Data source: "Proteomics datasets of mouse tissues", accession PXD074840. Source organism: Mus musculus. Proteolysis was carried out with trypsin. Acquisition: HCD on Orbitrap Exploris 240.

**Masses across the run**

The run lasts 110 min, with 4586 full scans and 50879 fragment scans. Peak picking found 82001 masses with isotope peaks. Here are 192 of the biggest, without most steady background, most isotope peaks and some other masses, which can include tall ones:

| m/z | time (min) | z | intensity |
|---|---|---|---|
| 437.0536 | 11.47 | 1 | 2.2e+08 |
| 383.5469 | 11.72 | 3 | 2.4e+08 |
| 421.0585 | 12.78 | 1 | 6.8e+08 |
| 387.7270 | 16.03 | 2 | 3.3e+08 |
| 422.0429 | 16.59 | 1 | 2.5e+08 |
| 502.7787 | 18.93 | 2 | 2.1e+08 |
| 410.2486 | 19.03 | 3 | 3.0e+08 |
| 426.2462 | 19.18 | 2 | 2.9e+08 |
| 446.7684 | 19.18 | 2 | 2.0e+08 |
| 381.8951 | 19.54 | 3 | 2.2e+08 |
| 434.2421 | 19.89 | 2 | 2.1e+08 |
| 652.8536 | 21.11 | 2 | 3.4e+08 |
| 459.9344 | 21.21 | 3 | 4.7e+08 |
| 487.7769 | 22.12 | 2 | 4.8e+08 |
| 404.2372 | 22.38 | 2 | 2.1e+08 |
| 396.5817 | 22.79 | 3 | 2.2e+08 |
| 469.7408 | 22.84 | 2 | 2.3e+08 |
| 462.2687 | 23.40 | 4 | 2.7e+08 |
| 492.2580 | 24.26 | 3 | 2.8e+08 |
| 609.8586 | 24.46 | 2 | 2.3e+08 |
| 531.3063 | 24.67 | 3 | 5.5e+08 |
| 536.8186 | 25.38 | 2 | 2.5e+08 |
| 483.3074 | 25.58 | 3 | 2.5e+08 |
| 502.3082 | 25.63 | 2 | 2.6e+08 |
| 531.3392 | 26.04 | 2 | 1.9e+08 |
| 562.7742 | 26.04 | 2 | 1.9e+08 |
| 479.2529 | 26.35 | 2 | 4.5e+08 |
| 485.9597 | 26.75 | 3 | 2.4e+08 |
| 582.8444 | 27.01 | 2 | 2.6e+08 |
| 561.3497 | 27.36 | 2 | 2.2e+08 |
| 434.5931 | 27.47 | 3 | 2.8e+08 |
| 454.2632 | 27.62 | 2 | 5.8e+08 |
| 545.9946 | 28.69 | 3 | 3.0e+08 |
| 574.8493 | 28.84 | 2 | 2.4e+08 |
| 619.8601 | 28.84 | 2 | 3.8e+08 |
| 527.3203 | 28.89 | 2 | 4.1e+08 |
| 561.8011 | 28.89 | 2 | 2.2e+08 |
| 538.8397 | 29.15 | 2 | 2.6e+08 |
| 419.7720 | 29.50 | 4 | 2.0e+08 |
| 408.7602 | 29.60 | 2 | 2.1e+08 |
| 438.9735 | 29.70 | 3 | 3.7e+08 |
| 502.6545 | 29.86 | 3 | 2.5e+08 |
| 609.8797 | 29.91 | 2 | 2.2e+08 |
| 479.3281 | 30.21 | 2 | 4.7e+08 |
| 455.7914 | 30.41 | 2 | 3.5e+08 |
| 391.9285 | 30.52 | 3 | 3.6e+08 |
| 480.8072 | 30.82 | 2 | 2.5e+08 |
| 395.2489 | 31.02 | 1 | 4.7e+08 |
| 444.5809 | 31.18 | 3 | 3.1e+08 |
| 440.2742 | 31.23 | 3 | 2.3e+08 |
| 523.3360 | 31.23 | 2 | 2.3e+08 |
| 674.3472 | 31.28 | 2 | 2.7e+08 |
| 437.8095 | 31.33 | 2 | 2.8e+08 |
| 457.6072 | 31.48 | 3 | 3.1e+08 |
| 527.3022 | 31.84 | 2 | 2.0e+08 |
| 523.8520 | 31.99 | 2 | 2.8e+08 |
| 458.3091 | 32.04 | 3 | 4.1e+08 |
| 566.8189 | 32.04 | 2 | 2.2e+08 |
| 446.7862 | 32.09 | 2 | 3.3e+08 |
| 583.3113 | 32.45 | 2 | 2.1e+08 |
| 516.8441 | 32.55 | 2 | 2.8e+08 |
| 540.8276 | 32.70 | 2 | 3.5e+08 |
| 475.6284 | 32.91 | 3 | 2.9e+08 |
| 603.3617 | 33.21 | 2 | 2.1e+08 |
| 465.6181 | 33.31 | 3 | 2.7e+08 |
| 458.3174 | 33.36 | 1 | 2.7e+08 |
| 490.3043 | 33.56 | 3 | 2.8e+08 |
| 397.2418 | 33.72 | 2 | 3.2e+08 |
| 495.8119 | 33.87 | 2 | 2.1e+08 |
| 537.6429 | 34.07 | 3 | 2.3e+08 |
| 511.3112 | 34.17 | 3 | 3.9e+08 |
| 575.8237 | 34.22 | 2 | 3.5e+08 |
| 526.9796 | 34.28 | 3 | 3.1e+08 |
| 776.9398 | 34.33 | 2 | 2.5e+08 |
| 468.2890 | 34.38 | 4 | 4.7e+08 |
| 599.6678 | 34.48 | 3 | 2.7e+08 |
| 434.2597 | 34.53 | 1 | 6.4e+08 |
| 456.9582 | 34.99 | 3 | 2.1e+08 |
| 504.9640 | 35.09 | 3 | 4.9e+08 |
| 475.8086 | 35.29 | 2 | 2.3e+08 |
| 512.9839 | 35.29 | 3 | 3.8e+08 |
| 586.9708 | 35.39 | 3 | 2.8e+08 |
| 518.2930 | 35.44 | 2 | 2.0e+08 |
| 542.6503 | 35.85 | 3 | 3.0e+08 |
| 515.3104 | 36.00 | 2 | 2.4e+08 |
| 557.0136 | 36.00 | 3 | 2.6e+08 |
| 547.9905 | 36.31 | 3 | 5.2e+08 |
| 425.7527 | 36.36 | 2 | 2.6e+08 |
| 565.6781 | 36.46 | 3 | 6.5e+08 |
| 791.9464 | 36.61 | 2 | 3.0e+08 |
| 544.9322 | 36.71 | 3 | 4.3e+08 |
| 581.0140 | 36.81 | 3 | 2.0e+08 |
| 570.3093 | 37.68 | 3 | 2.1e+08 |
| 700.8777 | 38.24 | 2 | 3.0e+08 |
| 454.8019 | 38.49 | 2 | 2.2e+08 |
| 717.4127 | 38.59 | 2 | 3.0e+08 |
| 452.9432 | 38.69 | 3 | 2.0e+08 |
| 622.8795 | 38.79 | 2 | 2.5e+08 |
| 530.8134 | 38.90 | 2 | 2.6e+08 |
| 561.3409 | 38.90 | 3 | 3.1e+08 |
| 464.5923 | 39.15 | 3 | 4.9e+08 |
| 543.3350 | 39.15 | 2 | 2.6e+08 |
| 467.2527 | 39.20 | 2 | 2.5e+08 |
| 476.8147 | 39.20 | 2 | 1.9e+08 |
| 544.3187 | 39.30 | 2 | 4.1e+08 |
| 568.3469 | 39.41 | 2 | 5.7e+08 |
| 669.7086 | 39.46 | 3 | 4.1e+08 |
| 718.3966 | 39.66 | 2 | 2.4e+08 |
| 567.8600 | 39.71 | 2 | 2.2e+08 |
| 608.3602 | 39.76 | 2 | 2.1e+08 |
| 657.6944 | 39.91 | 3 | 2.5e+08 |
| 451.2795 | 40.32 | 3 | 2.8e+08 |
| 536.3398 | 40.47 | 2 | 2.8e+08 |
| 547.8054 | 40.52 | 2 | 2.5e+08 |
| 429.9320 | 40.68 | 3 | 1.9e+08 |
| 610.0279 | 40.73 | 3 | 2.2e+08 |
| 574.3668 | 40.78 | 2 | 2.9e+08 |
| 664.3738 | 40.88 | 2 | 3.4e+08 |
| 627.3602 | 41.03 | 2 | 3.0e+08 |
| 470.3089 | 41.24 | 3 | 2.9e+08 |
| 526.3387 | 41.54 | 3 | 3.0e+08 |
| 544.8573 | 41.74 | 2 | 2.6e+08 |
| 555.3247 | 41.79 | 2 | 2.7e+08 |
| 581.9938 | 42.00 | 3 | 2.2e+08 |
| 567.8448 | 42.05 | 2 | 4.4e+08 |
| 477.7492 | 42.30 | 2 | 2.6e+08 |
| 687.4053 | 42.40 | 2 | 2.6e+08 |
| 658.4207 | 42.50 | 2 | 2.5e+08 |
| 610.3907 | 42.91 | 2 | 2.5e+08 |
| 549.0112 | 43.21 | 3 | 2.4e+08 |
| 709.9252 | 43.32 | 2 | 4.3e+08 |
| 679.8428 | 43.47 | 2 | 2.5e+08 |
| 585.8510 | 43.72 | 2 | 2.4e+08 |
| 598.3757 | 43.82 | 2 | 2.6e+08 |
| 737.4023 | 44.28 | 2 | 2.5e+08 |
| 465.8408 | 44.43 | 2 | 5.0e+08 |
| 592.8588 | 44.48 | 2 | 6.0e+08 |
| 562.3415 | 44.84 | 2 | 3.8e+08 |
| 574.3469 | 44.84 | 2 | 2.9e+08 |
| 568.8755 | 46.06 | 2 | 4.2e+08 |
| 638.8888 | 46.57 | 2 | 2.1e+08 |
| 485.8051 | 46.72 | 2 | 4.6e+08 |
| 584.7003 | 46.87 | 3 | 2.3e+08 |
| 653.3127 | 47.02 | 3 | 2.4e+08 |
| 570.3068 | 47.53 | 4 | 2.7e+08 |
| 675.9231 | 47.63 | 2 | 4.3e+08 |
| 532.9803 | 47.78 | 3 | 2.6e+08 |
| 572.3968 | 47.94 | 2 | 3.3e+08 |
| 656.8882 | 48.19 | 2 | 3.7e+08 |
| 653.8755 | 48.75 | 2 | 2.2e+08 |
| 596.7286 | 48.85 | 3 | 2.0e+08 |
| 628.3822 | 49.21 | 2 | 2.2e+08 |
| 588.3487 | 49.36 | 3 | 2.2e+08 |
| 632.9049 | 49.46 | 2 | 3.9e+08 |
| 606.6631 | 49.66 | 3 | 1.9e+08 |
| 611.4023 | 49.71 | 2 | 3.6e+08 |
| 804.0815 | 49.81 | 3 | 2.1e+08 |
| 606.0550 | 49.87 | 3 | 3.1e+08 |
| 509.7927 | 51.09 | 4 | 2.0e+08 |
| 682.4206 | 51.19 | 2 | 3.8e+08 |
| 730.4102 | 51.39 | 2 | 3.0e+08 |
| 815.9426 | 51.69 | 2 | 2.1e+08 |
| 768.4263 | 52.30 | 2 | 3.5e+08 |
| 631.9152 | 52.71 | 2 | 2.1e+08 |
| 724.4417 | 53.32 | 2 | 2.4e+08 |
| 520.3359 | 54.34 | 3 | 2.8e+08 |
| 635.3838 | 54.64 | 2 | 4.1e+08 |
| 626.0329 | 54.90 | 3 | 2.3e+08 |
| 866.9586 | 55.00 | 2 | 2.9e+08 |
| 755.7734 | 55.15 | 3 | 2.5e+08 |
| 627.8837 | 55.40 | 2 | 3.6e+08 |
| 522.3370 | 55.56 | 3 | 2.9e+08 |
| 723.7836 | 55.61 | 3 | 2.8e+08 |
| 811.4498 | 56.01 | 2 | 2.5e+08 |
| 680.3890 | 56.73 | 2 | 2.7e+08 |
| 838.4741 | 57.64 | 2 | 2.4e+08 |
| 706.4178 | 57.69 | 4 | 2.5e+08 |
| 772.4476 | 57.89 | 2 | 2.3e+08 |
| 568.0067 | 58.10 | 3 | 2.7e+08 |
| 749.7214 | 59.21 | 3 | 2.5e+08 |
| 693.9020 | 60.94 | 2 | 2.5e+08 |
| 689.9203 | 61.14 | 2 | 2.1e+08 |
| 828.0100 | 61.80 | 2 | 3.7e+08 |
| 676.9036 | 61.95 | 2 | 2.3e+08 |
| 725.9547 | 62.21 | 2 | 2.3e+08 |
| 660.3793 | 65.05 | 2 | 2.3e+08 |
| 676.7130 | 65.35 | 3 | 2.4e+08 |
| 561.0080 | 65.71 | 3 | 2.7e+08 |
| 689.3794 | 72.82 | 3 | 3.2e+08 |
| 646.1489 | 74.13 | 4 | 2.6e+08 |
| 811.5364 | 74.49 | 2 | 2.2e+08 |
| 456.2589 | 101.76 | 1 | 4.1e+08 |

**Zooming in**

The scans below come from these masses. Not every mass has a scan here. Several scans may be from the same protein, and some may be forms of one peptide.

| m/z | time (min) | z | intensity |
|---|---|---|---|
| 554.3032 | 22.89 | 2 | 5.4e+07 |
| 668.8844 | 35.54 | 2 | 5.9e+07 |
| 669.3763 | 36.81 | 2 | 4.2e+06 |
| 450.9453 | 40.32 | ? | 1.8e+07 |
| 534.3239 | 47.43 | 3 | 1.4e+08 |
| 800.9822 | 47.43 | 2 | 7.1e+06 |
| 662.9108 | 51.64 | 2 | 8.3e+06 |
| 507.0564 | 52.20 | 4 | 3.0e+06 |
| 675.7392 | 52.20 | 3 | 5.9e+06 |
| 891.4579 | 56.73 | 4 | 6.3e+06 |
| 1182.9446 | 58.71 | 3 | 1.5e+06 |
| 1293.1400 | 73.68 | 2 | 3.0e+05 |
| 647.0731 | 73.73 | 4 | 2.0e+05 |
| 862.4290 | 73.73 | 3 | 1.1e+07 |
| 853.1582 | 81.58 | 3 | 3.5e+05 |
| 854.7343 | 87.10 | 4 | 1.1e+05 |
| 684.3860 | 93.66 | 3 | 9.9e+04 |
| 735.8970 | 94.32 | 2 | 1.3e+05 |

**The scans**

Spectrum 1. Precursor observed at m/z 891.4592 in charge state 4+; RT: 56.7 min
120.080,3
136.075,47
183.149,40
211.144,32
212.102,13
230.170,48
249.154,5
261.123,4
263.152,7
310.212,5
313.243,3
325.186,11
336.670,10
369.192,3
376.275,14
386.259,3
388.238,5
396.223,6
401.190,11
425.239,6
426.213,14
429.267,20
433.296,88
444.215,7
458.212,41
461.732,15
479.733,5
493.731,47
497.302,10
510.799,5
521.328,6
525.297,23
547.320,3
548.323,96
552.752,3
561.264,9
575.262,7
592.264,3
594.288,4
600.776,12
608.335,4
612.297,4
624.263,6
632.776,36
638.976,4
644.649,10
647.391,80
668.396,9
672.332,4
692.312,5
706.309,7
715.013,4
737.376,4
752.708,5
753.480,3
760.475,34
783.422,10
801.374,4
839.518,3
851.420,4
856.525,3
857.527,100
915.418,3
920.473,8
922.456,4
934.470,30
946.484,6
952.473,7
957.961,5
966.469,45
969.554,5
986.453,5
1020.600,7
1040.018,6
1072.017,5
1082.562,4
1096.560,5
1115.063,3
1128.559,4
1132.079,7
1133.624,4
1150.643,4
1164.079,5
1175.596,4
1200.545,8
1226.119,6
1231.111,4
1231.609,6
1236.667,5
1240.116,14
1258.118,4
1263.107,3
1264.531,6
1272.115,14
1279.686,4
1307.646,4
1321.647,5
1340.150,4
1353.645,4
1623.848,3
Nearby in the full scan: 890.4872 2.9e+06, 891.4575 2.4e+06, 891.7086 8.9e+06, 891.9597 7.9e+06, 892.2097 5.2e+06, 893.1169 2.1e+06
Best hit: (+229.16)-GTHM(+15.99)ENAYDFYK(+229.16)PNLASEYPLVDGK(+229.16) [99%]
Source protein: Hydroxymethylglutaryl-CoA synthase, mitochondrial (Hmgcs2, P54869)
Peak assignments:
- 857.527: y6
- 548.323: y3
- 433.296: y2
- 647.391: y4
- 230.170: intact tag
- 493.731: b7 2+
- 136.075: Imm-Y
- 966.469: b12 2+
- 458.212: b6 2+
- 183.149: internal PL-CO
- 632.776: b9 2+
- 760.475: y5
- 211.144: internal PL
- 525.297: b3
- 429.267: y6 2+
- 376.275: y1
- 1272.115: b18 2+
- 212.102: internal PN
- 401.190: b5 2+
- 325.186: internal PNL
- 644.649: b12 3+
- 497.302: a3
- 336.670: b4 2+
- 783.422: internal DFYK(+229.16)
- 668.396: internal FYK(+229.16)
- 1200.545: b9-CH4SO
- 706.309: b10 2+
- 1020.600: y7
- 263.152: b3 2+
- 575.262: b8 2+
- 624.263: b9-NH3 2+
- 396.223: internal PNLA
- 521.328: internal YK(+229.16)
- 425.239: internal PLVD
- 510.799: y7 2+
- 388.238: b2
- 310.212: internal PLV
- 1072.017: b14 2+
- 957.961: b12-NH3 2+
- 1236.667: y9
- 986.453: b7
- 1164.079: b16 2+
- 752.708: b15 3+
- 672.332: b4
- 612.297: internal PNLASE
- 1128.559: b15 2+
- 1353.645: b19 2+
- 715.013: b14 3+
- 737.376: b5-CH4SO
- 261.123: internal YP
- 922.456: b7-CH4SO
- 801.374: b5
- 851.420: b6-CH4SO
- 608.335: b4-CH4SO
- 839.518: y6-H2O
- 1263.107: b18-H2O 2+
- 120.080: Imm-F
- 915.418: b6

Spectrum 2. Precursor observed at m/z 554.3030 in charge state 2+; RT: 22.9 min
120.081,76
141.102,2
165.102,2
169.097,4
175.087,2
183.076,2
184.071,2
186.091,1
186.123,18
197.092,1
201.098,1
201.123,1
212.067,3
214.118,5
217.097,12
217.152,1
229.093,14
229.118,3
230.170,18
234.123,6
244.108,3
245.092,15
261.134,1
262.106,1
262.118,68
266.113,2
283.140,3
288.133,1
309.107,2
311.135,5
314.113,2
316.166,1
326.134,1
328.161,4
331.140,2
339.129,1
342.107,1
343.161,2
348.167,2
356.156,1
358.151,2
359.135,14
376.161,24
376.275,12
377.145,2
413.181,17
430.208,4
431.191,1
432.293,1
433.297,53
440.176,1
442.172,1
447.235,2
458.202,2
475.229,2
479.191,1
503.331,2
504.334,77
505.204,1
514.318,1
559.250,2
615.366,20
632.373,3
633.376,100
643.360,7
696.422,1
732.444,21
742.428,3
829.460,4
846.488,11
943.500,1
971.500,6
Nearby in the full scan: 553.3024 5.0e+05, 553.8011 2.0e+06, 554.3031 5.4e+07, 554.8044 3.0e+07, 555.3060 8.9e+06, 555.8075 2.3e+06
Best hit: FNNVEAGK(+229.16) [99%]
Source protein: Hydroxymethylglutaryl-CoA synthase, mitochondrial (Hmgcs2, P54869)
Peak assignments:
- 633.376: y4
- 504.334: y3
- 120.081: Imm-F
- 262.118: b2
- 433.297: y2
- 376.161: b3
- 732.444: y5
- 615.366: y4-H2O
- 186.123: internal NV-CO
- 230.170: intact tag
- 245.092: b2-NH3
- 229.093: internal NN
- 359.135: b3-NH3
- 376.275: y1
- 846.488: y6
- 234.123: a2
- 214.118: internal NV
- 328.161: internal NNV
- 829.460: y6-NH3
- 244.108: b2-H2O
- 229.118: internal VE
- 358.151: b3-H2O
- 447.235: a4
- 343.161: internal NVE
- 475.229: b4
- 348.167: a3
- 458.202: b4-NH3
- 201.098: internal NN-CO
- 201.123: internal VE-CO
- 943.500: y7-NH3

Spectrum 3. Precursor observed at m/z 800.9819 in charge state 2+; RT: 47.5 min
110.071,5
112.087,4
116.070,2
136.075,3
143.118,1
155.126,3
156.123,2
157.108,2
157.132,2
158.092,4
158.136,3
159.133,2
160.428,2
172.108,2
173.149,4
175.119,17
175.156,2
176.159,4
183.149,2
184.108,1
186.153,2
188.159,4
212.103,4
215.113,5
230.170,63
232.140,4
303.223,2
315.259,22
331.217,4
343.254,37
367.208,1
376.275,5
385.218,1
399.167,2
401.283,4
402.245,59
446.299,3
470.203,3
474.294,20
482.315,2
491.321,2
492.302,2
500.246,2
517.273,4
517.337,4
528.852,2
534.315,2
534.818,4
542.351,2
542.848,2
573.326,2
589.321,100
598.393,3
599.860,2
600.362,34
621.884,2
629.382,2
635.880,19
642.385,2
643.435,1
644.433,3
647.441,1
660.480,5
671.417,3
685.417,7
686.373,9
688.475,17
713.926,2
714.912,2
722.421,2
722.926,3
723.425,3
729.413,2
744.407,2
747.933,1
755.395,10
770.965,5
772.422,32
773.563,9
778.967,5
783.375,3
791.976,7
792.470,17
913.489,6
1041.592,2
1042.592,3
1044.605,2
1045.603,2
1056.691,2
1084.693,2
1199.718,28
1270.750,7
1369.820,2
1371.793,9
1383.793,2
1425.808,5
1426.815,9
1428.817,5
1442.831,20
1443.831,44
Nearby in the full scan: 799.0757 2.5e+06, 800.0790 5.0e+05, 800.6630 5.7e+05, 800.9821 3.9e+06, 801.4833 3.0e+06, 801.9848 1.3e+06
Best hit: (+229.16)-TK(+229.16)LPWDAVGR [99%]
Source protein: Hydroxymethylglutaryl-CoA synthase, mitochondrial (Hmgcs2, P54869)
Peak assignments:
- 230.170: intact tag
- 402.245: y4
- 600.362: b6 2+
- 1199.718: b6
- 635.880: b7 2+
- 688.475: b2
- 792.470: parent-NH3 2+
- 175.119: y1
- 773.563: a3
- 685.417: b8 2+
- 791.976: parent-H2O 2+
- 1270.750: b7
- 913.489: y8
- 215.113: y2-NH3
- 660.480: a2
- 331.217: b1
- 232.140: y2
- 517.273: y5
- 112.087: Imm-R-NH3
- 158.092: y1-NH3
- 783.375: y7-NH3
- 470.203: internal PWDA
- 1084.693: b5
- 542.848: b5 2+
- 713.926: b9 2+
- 399.167: internal PWD
- 303.223: a1
- 1056.691: a5
- 1369.820: b8
- 157.108: y1-H2O
- 500.246: y5-NH3
- 385.218: y4-NH3

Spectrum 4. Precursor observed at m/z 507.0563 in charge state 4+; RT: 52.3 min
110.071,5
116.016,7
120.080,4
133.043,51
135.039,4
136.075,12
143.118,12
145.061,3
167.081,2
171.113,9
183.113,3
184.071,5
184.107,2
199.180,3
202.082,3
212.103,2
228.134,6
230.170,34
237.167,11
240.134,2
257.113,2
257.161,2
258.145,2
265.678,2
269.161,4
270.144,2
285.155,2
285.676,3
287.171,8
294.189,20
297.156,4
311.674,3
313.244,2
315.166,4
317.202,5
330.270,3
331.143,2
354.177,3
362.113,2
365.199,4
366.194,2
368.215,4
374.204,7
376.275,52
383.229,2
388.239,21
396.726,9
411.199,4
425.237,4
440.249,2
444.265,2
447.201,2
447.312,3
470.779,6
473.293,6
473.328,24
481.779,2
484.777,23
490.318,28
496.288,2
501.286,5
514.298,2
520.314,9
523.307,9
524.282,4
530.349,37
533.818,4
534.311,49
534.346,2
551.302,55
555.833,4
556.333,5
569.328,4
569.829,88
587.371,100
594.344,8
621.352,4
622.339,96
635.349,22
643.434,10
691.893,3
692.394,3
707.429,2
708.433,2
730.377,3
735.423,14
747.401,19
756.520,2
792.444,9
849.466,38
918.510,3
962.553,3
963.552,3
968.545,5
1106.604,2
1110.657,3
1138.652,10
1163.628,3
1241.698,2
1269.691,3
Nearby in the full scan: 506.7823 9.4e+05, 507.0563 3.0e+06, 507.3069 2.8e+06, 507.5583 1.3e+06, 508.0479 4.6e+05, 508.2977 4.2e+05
Best hit: (+229.16)-ARPTGGAGAVAMLIGPK(+229.16) [99%]
Source protein: Hydroxymethylglutaryl-CoA synthase, mitochondrial (Hmgcs2, P54869)
Peak assignments:
- 569.829: b11 2+
- 376.275: y1
- 534.311: b10 2+
- 530.349: y3
- 230.170: intact tag
- 473.328: y2
- 484.777: b9 2+
- 635.349: b12 2+
- 237.167: y2 2+
- 643.434: y4
- 1138.652: b11
- 228.134: internal GAV
- 968.545: b9
- 1269.691: b12
- 692.394: b13 2+ M+1
- 1110.657: a11
- 691.893: b13 2+
- 1241.698: a12
- 265.678: y3 2+
- 440.249: b8-H2O 2+
- 756.520: y5

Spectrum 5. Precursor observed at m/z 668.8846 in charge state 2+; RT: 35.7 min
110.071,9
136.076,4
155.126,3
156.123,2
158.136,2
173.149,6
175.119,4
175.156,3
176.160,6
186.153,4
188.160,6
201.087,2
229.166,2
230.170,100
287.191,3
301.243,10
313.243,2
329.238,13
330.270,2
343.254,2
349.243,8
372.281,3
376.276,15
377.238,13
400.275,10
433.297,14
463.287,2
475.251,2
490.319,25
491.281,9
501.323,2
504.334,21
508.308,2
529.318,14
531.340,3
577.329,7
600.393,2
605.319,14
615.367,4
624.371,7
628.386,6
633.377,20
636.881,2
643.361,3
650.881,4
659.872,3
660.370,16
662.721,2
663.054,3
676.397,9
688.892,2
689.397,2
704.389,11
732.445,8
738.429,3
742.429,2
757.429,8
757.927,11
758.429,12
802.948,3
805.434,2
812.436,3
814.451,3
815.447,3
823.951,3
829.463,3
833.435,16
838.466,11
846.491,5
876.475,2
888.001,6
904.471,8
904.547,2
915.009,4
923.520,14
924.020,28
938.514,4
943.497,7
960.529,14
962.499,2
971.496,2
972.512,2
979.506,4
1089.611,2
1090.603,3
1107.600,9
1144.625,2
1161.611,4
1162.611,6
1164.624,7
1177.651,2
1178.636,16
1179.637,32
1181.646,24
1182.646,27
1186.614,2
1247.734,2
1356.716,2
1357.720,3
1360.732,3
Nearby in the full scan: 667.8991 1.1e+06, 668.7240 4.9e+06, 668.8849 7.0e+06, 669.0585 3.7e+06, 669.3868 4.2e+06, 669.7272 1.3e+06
Compared with scan 2, this peptide measures about 229.16 Da heavier. Shared peaks include that scan's y1, y2, y3, y4, y5 and y6. Moved by the same mass: scan 2's b2 to 491.281, b3 to 605.319, b4 to 704.389.
Best hit: (+229.16)-FNNVEAGK(+229.16) [99%]
Source protein: Hydroxymethylglutaryl-CoA synthase, mitochondrial (Hmgcs2, P54869)
Peak assignments:
- 230.170: intact tag
- 504.334: y3
- 633.377: y4
- 833.435: b5
- 660.370: parent-NH3 2+
- 376.276: y1
- 433.297: y2
- 605.319: b3
- 960.529: y7
- 377.238: b1
- 704.389: b4
- 676.397: a4
- 491.281: b2
- 349.243: a1
- 904.471: b6
- 732.445: y5
- 577.329: a3
- 846.491: y6
- 615.367: y4-H2O
- 829.463: y6-NH3
- 463.287: a2
- 876.475: a6

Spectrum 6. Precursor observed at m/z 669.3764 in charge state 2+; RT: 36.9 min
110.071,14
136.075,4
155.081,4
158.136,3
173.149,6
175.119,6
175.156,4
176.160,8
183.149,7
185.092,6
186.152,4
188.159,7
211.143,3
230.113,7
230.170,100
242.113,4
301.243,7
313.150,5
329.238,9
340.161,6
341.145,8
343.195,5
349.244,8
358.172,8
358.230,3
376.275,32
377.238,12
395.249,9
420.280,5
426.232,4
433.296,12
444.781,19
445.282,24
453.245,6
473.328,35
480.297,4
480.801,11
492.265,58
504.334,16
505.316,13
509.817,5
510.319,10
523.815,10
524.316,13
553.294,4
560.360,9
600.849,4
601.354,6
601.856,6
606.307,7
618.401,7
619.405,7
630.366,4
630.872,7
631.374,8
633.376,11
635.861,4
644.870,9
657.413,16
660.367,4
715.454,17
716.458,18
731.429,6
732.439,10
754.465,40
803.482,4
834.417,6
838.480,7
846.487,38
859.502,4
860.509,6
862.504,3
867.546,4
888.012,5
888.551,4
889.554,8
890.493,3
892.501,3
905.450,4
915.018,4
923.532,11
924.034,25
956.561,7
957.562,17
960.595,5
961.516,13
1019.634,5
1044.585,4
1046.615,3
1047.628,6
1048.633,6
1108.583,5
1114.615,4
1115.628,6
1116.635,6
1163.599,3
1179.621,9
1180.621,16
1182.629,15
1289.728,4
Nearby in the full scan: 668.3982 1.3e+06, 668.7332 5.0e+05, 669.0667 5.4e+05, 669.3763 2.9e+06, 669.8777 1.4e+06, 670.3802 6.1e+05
Relative to scan 5, the neutral mass is about 0.98 Da heavier. The peaks in common include that scan's b1, y1, y2, y3, y4, y5 and y6. Shifted by that mass: scan 5's b2 to 492.265, b3 to 606.307, b5 to 834.417, b6 to 905.450, y7 to 961.516.
Best hit: (+229.16)-FN(+0.98)NVEAGK(+229.16) [99%]
Source protein: Hydroxymethylglutaryl-CoA synthase, mitochondrial (Hmgcs2, P54869)
Peak assignments:
- 230.170: intact tag
- 492.265: b2
- 846.487: y6
- 376.275: y1
- 504.334: y3
- 961.516: y7
- 377.238: b1
- 433.296: y2
- 633.376: y4
- 732.439: y5
- 349.244: a1
- 606.307: b3
- 834.417: b5
- 660.367: parent-H2O 2+
- 905.450: b6

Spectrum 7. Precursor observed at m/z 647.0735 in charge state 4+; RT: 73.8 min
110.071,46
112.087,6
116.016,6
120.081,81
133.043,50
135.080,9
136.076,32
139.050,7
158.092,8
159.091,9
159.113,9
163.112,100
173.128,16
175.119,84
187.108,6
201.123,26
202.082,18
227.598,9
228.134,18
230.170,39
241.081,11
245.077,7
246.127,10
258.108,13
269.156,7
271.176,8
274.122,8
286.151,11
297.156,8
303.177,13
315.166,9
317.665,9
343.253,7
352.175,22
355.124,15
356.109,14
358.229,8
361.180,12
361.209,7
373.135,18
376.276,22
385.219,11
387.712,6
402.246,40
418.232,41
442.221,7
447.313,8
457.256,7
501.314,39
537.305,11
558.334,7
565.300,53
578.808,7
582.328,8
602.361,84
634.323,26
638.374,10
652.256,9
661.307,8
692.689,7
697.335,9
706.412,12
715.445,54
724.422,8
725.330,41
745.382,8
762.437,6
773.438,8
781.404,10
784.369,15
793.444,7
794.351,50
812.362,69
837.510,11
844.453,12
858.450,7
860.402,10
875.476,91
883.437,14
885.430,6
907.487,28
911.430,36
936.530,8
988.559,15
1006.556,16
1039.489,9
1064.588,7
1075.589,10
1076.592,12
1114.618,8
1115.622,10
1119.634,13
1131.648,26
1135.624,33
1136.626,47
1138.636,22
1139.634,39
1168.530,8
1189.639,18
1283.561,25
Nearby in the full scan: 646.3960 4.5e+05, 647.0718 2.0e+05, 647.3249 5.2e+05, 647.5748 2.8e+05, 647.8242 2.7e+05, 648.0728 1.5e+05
Best hit: (+229.16)-MGFC(+57.02)SVQEDINSLC(+57.02)LTVVQR [99%]
Source protein: Hydroxymethylglutaryl-CoA synthase, mitochondrial (Hmgcs2, P54869)
Peak assignments:
- 875.476: y7
- 602.361: y5
- 175.119: y1
- 120.081: Imm-F
- 812.362: b5
- 715.445: y6
- 565.300: b3
- 133.043: Imm-C(cam)
- 794.351: b5-H2O
- 418.232: b2
- 725.330: b4
- 402.246: y3
- 230.170: intact tag
- 501.314: y4
- 911.430: b6
- 201.123: internal SL
- 1283.561: b9
- 202.082: internal NS
- 1189.639: y10
- 228.134: internal VQ
- 373.135: internal QED
- 173.128: internal SL-CO
- 784.369: a5
- 355.124: internal QED-H2O
- 988.559: y8
- 883.437: a6
- 258.108: internal QE
- 303.177: y2
- 1076.592: y9 M+1
- 286.151: y2-NH3
- 537.305: a3
- 385.219: y3-NH3
- 1075.589: y9
- 246.127: internal LC(+57.02)-CO
- 315.166: internal SVQ
- 697.335: a4
- 1039.489: b7
- 159.113: internal SV-CO
- 297.156: internal SVQ-H2O
- 1168.530: b8
- 158.092: y1-NH3
- 274.122: internal LC(+57.02)
- 358.229: y6 2+
- 245.077: internal ED
- 361.209: b1
- 858.450: y7-NH3
- 187.108: internal SV
- 112.087: Imm-R-NH3

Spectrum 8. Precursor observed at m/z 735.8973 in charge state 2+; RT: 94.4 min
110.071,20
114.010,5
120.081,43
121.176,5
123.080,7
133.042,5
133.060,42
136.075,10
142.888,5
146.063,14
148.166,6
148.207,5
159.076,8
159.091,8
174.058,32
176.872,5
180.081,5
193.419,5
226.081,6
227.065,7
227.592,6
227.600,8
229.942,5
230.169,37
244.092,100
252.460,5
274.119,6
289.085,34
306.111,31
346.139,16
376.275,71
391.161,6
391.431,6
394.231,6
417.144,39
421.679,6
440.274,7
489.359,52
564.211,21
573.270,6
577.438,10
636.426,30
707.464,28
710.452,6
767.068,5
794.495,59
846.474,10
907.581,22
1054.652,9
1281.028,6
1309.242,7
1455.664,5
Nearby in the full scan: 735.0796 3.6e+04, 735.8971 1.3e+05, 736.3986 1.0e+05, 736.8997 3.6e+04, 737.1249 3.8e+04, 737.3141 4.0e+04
Best hit: (+42.01)-MDQFISAFLK(+229.16) [99%]
Source protein: Interferon gamma inducible protein 47 (Ifi47, Q99M59)
Peak assignments:
- 244.092: internal DQ
- 376.275: y1
- 794.495: y5
- 489.359: y2
- 120.081: Imm-F
- 417.144: b3
- 230.169: intact tag
- 289.085: b2
- 174.058: b1
- 636.426: y3
- 707.464: y4
- 907.581: y6
- 564.211: b4
- 146.063: a1
- 1054.652: y7
- 159.076: internal SA
- 391.161: internal DQF

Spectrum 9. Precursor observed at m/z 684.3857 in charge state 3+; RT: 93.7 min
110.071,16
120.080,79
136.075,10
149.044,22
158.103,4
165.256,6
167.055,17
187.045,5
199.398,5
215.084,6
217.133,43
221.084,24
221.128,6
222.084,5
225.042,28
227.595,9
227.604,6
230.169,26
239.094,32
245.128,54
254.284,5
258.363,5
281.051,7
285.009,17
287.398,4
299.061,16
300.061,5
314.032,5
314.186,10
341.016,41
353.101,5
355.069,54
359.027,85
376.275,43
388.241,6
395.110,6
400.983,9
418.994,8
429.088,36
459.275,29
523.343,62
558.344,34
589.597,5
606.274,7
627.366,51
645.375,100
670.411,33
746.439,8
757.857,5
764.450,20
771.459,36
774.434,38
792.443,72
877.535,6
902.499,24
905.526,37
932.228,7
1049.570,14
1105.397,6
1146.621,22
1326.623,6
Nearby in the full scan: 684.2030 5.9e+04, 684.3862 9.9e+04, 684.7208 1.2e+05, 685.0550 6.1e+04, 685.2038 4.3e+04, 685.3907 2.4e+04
Best hit: (+229.16)-SAAVSFIPFMTFFK(+229.16) [99%]
Source protein: Interferon gamma inducible protein 47 (Ifi47, Q99M59)
Peak assignments:
- 645.375: b5
- 120.080: Imm-F
- 792.443: b6
- 523.343: y2
- 245.128: internal PF
- 627.366: b5-H2O
- 376.275: y1
- 217.133: internal PF-CO
- 774.434: b6-H2O
- 905.526: b7
- 771.459: y4
- 558.344: b4
- 670.411: y3
- 459.275: b3
- 230.169: intact tag
- 902.499: y5
- 1146.621: y7
- 764.450: a6
- 1049.570: y6
- 877.535: a7
- 388.241: b2

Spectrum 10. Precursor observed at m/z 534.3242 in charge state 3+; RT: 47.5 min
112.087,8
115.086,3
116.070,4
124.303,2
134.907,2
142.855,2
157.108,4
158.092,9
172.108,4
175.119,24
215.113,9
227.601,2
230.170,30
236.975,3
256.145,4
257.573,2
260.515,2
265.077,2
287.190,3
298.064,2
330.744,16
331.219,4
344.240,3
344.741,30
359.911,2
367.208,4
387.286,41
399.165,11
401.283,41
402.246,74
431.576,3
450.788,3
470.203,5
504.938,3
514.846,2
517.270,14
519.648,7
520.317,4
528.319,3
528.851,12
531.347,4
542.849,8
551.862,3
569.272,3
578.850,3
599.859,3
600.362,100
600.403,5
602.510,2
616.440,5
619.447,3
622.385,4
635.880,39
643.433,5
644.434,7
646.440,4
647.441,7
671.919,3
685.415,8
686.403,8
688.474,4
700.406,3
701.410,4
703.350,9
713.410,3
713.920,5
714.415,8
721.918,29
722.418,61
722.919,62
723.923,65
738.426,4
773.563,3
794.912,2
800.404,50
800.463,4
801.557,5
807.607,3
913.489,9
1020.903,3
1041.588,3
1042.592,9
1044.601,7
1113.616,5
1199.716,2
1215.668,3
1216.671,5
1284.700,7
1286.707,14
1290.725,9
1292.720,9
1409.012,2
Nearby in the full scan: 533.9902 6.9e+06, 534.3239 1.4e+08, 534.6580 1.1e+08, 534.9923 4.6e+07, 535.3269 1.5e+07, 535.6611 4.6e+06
Same neutral mass as scan 3, in a different charge state and at about the same time. Recurring here: that scan's b6 2+, b7 2+, b8 2+, b9 2+, y1, y4, y5 and y8.
Best hit: (+229.16)-TK(+229.16)LPWDAVGR [99%]
Source protein: Hydroxymethylglutaryl-CoA synthase, mitochondrial (Hmgcs2, P54869)
Peak assignments:
- 600.362: b6 2+
- 402.246: y4
- 800.404: y7
- 401.283: b3 2+
- 635.880: b7 2+
- 344.741: b2 2+
- 230.170: intact tag
- 175.119: y1
- 517.270: y5
- 399.165: internal PWD
- 158.092: y1-NH3
- 913.489: y8
- 215.113: y2-NH3
- 703.350: y6
- 685.415: b8 2+
- 714.415: b9 2+ M+1
- 542.849: b5 2+
- 112.087: Imm-R-NH3
- 713.920: b9 2+
- 470.203: internal PWDA
- 801.557: b3
- 688.474: b2
- 331.219: b1
- 157.108: y1-H2O
- 528.319: parent-H2O 3+
- 569.272: internal PWDAV
- 773.563: a3
- 1199.716: b6

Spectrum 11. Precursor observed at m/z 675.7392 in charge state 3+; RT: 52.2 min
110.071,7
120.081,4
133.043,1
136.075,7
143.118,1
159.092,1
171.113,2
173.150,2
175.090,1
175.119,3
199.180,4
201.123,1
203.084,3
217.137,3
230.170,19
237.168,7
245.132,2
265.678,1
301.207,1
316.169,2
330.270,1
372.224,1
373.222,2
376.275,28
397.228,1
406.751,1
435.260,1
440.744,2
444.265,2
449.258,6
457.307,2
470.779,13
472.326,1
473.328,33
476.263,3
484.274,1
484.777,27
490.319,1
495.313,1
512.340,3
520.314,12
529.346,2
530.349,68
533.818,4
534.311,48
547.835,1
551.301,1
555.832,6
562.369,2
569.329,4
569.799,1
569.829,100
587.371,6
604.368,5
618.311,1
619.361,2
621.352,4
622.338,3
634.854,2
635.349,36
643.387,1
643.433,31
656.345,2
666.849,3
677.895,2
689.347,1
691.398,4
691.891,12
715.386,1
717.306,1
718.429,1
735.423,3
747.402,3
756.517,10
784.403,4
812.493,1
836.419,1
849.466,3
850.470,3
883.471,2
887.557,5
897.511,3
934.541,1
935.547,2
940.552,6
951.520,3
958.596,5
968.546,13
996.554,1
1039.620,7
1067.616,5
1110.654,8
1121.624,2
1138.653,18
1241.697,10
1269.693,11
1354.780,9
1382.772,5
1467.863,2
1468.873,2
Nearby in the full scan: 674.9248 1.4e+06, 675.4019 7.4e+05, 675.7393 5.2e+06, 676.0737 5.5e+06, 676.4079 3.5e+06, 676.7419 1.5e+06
Same neutral mass as scan 4, at another charge and at about the same time. Shared peaks include that scan's b13 2+, y1, y2, y2 2+, y3, y3 2+, y4 and y5.
Best hit: (+229.16)-ARPTGGAGAVAMLIGPK(+229.16) [99%]
Source protein: Hydroxymethylglutaryl-CoA synthase, mitochondrial (Hmgcs2, P54869)
Peak assignments:
- 569.829: b11 2+
- 530.349: y3
- 534.311: b10 2+
- 635.349: b12 2+
- 473.328: y2
- 643.433: y4
- 376.275: y1
- 484.777: b9 2+
- 230.170: intact tag
- 1138.653: b11
- 968.546: b9
- 691.891: b13 2+
- 1269.693: b12
- 756.517: y5
- 1241.697: a12
- 1354.780: a13
- 1110.654: a11
- 1039.620: a10
- 237.168: y2 2+
- 940.552: a9
- 449.258: b8 2+
- 1067.616: b10
- 887.557: y6
- 1382.772: b13
- 958.596: y7
- 476.263: b9-NH3 2+
- 512.340: y3-H2O
- 217.137: internal ML-CO
- 203.084: internal AM
- 951.520: b9-NH3
- 897.511: b8
- 440.744: b8-NH3 2+
- 245.132: internal ML
- 316.169: internal AML
- 171.113: internal AV
- 1121.624: b11-NH3
- 457.307: b2
- 175.090: internal AM-CO
- 301.207: b1
- 265.678: y3 2+
- 143.118: internal AV-CO

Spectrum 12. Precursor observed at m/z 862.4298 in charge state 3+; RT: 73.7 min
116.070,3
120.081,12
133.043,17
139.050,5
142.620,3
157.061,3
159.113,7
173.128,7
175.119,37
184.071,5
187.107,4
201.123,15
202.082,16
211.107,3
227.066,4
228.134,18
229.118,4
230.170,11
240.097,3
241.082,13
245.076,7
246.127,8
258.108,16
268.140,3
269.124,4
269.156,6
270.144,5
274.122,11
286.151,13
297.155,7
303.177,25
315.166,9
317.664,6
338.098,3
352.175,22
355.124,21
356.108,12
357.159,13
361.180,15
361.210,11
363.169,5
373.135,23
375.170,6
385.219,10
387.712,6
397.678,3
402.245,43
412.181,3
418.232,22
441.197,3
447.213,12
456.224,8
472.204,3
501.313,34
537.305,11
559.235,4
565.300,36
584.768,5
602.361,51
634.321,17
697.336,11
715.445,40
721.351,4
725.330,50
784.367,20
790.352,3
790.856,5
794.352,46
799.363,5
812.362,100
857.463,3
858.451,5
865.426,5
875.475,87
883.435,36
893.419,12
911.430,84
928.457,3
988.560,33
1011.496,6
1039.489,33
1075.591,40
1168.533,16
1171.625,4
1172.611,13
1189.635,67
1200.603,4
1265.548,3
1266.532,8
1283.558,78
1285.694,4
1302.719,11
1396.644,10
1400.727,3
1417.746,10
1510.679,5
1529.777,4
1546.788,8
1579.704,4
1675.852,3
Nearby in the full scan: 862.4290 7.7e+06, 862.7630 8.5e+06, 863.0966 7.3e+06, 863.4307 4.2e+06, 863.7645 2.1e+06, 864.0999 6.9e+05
Same neutral mass as scan 7, at another charge and at about the same time. Recurring here: scan 7's y3, y4, y5, y6, y7, y8, y9 and y10.
Best hit: (+229.16)-MGFC(+57.02)SVQEDINSLC(+57.02)LTVVQR [99%]
Source protein: Hydroxymethylglutaryl-CoA synthase, mitochondrial (Hmgcs2, P54869)
Peak assignments:
- 812.362: b5
- 875.475: y7
- 911.430: b6
- 1283.558: b9
- 1189.635: y10
- 602.361: y5
- 725.330: b4
- 794.352: b5-H2O
- 402.245: y3
- 1075.591: y9
- 715.445: y6
- 175.119: y1
- 883.435: a6
- 565.300: b3
- 501.313: y4
- 1039.489: b7
- 988.560: y8
- 303.177: y2
- 373.135: internal QED
- 418.232: b2
- 355.124: internal QED-H2O
- 784.367: a5
- 228.134: internal VQ
- 133.043: Imm-C(cam)
- 202.082: internal NS
- 258.108: internal QE
- 1168.533: b8
- 201.123: internal SL
- 286.151: y2-NH3
- 1172.611: y10-NH3
- 357.159: internal C(+57.02)LT-H2O
- 893.419: b6-H2O
- 120.081: Imm-F
- 537.305: a3
- 274.122: internal LC(+57.02)
- 697.336: a4
- 230.170: intact tag
- 361.210: b1
- 1302.719: y11
- 385.219: y3-NH3
- 1417.746: y12
- 1396.644: b10
- 315.166: internal SVQ
- 1266.532: b9-NH3
- 1546.788: y13
- 246.127: internal LC(+57.02)-CO
- 297.155: internal SVQ-H2O
- 245.076: internal ED
- 159.113: internal SV-CO
- 173.128: internal SL-CO
- 375.170: internal C(+57.02)LT
- 1011.496: a7
- 184.071: internal NS-H2O
- 1510.679: b11
- 858.451: y7-NH3
- 187.107: internal SV
- 1579.704: b12-H2O
- 227.066: internal ED-H2O
- 1285.694: y11-NH3
- 1171.625: y10-H2O
- 229.118: internal DI
- 857.463: y7-H2O
- 1265.548: b9-H2O
- 472.204: internal VQED
- 1400.727: y12-NH3
- 240.097: internal QE-H2O

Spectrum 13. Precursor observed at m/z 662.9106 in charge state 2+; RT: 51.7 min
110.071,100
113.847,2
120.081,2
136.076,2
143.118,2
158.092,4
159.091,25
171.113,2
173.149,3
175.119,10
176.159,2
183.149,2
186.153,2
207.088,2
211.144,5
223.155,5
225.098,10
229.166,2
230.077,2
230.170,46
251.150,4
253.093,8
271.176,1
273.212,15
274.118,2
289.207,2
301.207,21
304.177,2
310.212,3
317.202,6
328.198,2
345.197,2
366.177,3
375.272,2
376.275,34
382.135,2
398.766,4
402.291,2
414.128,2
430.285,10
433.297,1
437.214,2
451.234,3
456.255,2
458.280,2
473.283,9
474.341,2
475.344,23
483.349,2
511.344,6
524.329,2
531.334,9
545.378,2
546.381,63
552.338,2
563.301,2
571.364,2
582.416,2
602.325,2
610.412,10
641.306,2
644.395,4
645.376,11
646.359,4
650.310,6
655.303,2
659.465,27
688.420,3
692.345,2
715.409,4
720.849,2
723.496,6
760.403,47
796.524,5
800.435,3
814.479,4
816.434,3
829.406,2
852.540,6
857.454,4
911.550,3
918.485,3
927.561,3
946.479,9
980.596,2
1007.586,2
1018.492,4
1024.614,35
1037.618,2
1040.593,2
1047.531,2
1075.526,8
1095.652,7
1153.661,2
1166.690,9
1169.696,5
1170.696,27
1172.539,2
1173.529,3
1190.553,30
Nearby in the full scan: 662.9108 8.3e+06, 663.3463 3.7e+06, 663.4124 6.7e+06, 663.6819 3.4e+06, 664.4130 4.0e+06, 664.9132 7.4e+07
Best hit: (+229.16)-APLVLEQGLR [99%]
Source protein: Hydroxymethylglutaryl-CoA synthase, mitochondrial (Hmgcs2, P54869)
Peak assignments:
- 230.170: intact tag
- 1024.614: y9
- 301.207: b1
- 273.212: a1
- 175.119: y1
- 610.412: b4
- 473.283: y4
- 723.496: b5
- 511.344: b3
- 852.540: b6
- 158.092: y1-NH3
- 715.409: y6
- 814.479: y7
- 927.561: y8
- 456.255: y4-NH3
- 602.325: y5
- 328.198: y3-NH3
- 582.416: a4
- 483.349: a3
- 1037.618: b8
- 1007.586: y9-NH3
- 980.596: b7
- 271.176: y2-NH3
Likely also present: (+229.16)-SLTNDWEDHLAVK(+229.16) (3+, m/z 662.69): y1 376.275, b2 430.285, y2 475.344, b3 531.334, y3 546.381, b4 645.376, y4 659.465, b5 760.403, y5 796.524, y6 911.550, b6 946.479, y7 1040.593, b7 1075.526, b8 1190.553

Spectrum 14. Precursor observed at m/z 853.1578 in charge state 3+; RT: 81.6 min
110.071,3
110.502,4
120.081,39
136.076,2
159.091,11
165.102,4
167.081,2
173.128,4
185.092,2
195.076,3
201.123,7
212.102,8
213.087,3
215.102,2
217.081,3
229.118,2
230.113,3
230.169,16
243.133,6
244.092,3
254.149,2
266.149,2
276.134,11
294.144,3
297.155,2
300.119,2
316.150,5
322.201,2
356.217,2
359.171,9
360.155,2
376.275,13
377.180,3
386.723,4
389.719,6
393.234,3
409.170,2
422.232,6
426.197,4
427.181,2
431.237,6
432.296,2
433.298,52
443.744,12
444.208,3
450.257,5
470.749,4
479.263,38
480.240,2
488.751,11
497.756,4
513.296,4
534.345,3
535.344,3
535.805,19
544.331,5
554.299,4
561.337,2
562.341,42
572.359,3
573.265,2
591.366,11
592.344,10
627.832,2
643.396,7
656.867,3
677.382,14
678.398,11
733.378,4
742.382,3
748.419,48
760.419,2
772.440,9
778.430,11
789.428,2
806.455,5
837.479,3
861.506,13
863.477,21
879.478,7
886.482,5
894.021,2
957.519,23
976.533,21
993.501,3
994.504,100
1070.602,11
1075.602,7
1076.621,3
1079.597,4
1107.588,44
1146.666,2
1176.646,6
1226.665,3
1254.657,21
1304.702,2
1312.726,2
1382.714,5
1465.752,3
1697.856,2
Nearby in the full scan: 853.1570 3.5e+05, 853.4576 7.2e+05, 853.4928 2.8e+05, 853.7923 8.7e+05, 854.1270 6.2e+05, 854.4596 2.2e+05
Best hit: (+229.16)-AISAAENAILEVAVIGQSGTGK(+229.16) [99%]
Source protein: Interferon gamma inducible protein 47 (Ifi47, Q99M59)
Peak assignments:
- 433.298: y2
- 957.519: b8
- 863.477: y7
- 230.169: intact tag
- 376.275: y1
- 591.366: y4
- 1070.602: b9
- 678.398: y5
- 772.440: b6
- 212.102: internal SAA-H2O
- 643.396: b5
- 806.455: y6
- 886.482: b7
- 572.359: b4
- 534.345: y3
- 230.113: internal SAA
- 1312.726: b11
- 1146.666: y10
- 789.428: y6-NH3
- 356.217: internal ILE
Likely also present: (+229.16)-YGINTTDIFQTVDLWEGK(+229.16) (3+, m/z 853.46): b2 450.257, y3 562.341, b4 677.382, y4 748.419, b5 778.430, y5 861.506, b6 879.478, y6 976.533, b7 994.504, y7 1075.602, b8 1107.588, y8 1176.646, b9 1254.657, y9 1304.702, b10 1382.714, b13 1697.856

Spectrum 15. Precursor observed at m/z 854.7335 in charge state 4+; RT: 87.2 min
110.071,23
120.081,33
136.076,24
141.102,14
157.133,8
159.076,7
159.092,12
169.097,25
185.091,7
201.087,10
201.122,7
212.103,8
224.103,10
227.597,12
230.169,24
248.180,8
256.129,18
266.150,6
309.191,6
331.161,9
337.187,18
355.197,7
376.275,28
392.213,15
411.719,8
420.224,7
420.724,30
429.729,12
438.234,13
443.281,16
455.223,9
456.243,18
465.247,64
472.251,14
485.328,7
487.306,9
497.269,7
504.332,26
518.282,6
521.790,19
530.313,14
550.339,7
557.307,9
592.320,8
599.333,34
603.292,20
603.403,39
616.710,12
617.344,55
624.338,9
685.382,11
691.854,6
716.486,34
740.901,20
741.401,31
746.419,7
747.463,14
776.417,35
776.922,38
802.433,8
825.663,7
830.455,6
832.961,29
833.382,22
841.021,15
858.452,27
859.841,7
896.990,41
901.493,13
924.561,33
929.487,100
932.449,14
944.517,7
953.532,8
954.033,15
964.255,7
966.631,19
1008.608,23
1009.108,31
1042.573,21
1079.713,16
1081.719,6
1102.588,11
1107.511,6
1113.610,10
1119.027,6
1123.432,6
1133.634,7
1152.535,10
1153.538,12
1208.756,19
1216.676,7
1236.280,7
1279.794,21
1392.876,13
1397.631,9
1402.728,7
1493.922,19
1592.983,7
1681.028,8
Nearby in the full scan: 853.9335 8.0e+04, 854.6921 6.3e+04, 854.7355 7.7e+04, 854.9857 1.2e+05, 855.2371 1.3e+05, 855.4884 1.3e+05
Best hit: (+229.16)-GGVSSPSGALASAEPAPASVTLAELLHLVQK(+229.16) [99%]
Source protein: Peroxisomal biogenesis factor 39 (Pex39, Q9D727)
Peak assignments:
- 929.487: b9
- 617.344: b5
- 603.403: y3
- 599.333: b5-H2O
- 716.486: y4
- 924.561: y15 2+
- 1009.108: y17 2+ M+1
- 376.275: y1
- 858.452: b8
- 504.332: y2
- 230.169: intact tag
- 110.071: Imm-H
- 1008.608: y17 2+
- 1042.573: b10
- 1279.794: y9
- 966.631: y6
- 1493.922: y11
- 1208.756: y8
- 256.129: internal PAS
- 337.187: internal PAPA
- 456.243: internal PASVT
- 443.281: b3
- 1079.713: y7
- 530.313: b4
- 747.463: y11 2+
- 901.493: a9
- 1392.876: y10
- 616.710: y15 3+
- 1113.610: b11
- 331.161: internal GVSS
- 487.306: y2-NH3
- 497.269: internal PSGALA
- 355.197: internal PASV
- 1592.983: y12
- 830.455: a8
- 266.150: internal PAP
Likely also present: (+229.16)-LAASEAATAISHQAIQILGGMGYVTEMPAER (4+, m/z 854.69): y4 472.251, b3 485.328, y5 603.292, y7 833.382, y8 932.449, y10 1152.535

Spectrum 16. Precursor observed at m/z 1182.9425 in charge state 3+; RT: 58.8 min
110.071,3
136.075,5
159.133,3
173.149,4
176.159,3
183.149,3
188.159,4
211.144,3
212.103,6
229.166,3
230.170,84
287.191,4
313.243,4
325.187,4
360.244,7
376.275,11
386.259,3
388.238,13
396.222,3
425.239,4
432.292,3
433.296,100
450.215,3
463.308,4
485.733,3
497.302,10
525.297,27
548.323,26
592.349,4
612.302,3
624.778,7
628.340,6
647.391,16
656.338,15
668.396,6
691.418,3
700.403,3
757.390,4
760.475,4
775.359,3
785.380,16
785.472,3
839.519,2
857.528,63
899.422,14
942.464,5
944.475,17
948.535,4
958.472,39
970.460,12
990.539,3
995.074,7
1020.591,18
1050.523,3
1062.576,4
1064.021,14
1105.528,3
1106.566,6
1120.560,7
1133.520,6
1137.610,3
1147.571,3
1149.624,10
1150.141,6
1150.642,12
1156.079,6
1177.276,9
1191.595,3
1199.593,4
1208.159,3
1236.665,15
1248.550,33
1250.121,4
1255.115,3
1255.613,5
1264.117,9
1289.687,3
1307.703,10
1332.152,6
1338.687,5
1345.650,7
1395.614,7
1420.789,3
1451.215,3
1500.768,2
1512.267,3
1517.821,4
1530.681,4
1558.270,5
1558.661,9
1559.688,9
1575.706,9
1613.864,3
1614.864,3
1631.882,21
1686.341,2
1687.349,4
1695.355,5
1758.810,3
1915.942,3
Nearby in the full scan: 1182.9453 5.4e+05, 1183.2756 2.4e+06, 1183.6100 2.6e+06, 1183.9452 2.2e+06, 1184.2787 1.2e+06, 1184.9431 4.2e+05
Against scan 1, this peptide measures about 16.00 Da lighter. Shared peaks include scan 1's y1, y2, y3, y4, y5, y6, y7 and y9. Shifted by that mass, divided by the ion's charge: scan 1's b4 to 656.338, b5 to 785.380, b6 to 899.422, b6 2+ to 450.215, b7 to 970.460.
Best hit: (+229.16)-GTHMENAYDFYK(+229.16)PNLASEYPLVDGK(+229.16) [99%]
Source protein: Hydroxymethylglutaryl-CoA synthase, mitochondrial (Hmgcs2, P54869)
Peak assignments:
- 433.296: y2
- 230.170: intact tag
- 857.528: y6
- 958.472: b12 2+
- 1248.550: b9
- 525.297: b3
- 548.323: y3
- 1631.882: y13
- 1020.591: y7
- 647.391: y4
- 785.380: b5
- 1236.665: y9
- 656.338: b4
- 1064.021: b14 2+
- 899.422: b6
- 388.238: b2
- 1150.642: y16 2+ M+1
- 970.460: b7
- 376.275: y1
- 497.302: a3
- 1149.624: y8
- 1307.703: y10
- 1177.276: parent-NH3 3+
- 1264.117: b18 2+
- 624.778: b9 2+
- 1395.614: b10
- 360.244: a2
- 1345.650: b19 2+
- 1120.560: b15 2+
- 995.074: y14 2+
- 668.396: internal FYK(+229.16)
- 1133.520: b8
- 1156.079: b16 2+
- 628.340: a4
- 1150.141: y16 2+
- 212.103: internal PN
- 1255.613: b18-NH3 2+
- 942.464: a7
- 136.075: Imm-Y
- 1199.593: b17 2+
- 760.475: y5
- 757.390: a5
- 287.191: b1
- 425.239: internal PLVD
- 325.187: internal PNL
- 110.071: Imm-H
- 183.149: internal PL-CO
- 1915.942: b12
- 1289.687: y10-H2O
- 1105.528: a8
- 1255.115: b18-H2O 2+
- 396.222: internal PNLA
- 1614.864: y13-NH3
- 450.215: b6 2+
- 485.733: b7 2+
- 211.144: internal PL
- 1147.571: b16-NH3 2+
- 1420.789: y11
- 612.302: internal PNLASE
- 1613.864: y13-H2O
- 839.519: y6-H2O

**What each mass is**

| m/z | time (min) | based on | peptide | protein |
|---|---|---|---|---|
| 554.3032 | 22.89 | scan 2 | FNNVEAGK(+229.16) | Hmgcs2 |
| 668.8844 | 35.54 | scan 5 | (+229.16)-FNNVEAGK(+229.16) | Hmgcs2 |
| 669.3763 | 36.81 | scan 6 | (+229.16)-FN(+0.98)NVEAGK(+229.16) | Hmgcs2 |
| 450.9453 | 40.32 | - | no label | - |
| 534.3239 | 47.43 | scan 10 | (+229.16)-TK(+229.16)LPWDAVGR | Hmgcs2 |
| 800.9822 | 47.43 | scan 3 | (+229.16)-TK(+229.16)LPWDAVGR | Hmgcs2 |
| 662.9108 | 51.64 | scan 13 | (+229.16)-APLVLEQGLR | Hmgcs2 |
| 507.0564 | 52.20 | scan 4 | (+229.16)-ARPTGGAGAVAMLIGPK(+229.16) | Hmgcs2 |
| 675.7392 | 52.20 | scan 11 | (+229.16)-ARPTGGAGAVAMLIGPK(+229.16) | Hmgcs2 |
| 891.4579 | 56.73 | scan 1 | (+229.16)-GTHM(+15.99)ENAYDFYK(+229.16)PNLASEYPLVDGK(+229.16) | Hmgcs2 |
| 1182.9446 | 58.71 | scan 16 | (+229.16)-GTHMENAYDFYK(+229.16)PNLASEYPLVDGK(+229.16) | Hmgcs2 |
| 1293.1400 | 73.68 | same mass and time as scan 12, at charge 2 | (+229.16)-MGFC(+57.02)SVQEDINSLC(+57.02)LTVVQR | Hmgcs2 |
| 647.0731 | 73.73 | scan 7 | (+229.16)-MGFC(+57.02)SVQEDINSLC(+57.02)LTVVQR | Hmgcs2 |
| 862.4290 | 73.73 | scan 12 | (+229.16)-MGFC(+57.02)SVQEDINSLC(+57.02)LTVVQR | Hmgcs2 |
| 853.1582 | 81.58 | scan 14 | (+229.16)-AISAAENAILEVAVIGQSGTGK(+229.16) | Ifi47 |
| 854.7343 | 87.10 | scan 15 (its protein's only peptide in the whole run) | (+229.16)-GGVSSPSGALASAEPAPASVTLAELLHLVQK(+229.16) | Pex39 (rests on one peptide) |
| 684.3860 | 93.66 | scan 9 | (+229.16)-SAAVSFIPFMTFFK(+229.16) | Ifi47 |
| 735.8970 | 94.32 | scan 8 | (+42.01)-MDQFISAFLK(+229.16) | Ifi47 |

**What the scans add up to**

- Scans 1, 2, 3, 4, 5, 6, 7, 10, 11, 12, 13 and 16: 6 peptides of Hydroxymethylglutaryl-CoA synthase, mitochondrial (Hmgcs2, P54869). These scans cover residues 76-83, 93-112, 117-126 and 205-256 of its 508 residues.
- Scans 8, 9 and 14: 3 peptides of Interferon gamma inducible protein 47 (Ifi47, Q99M59). These scans cover residues 1-10, 66-87 and 294-307 of its 420 residues.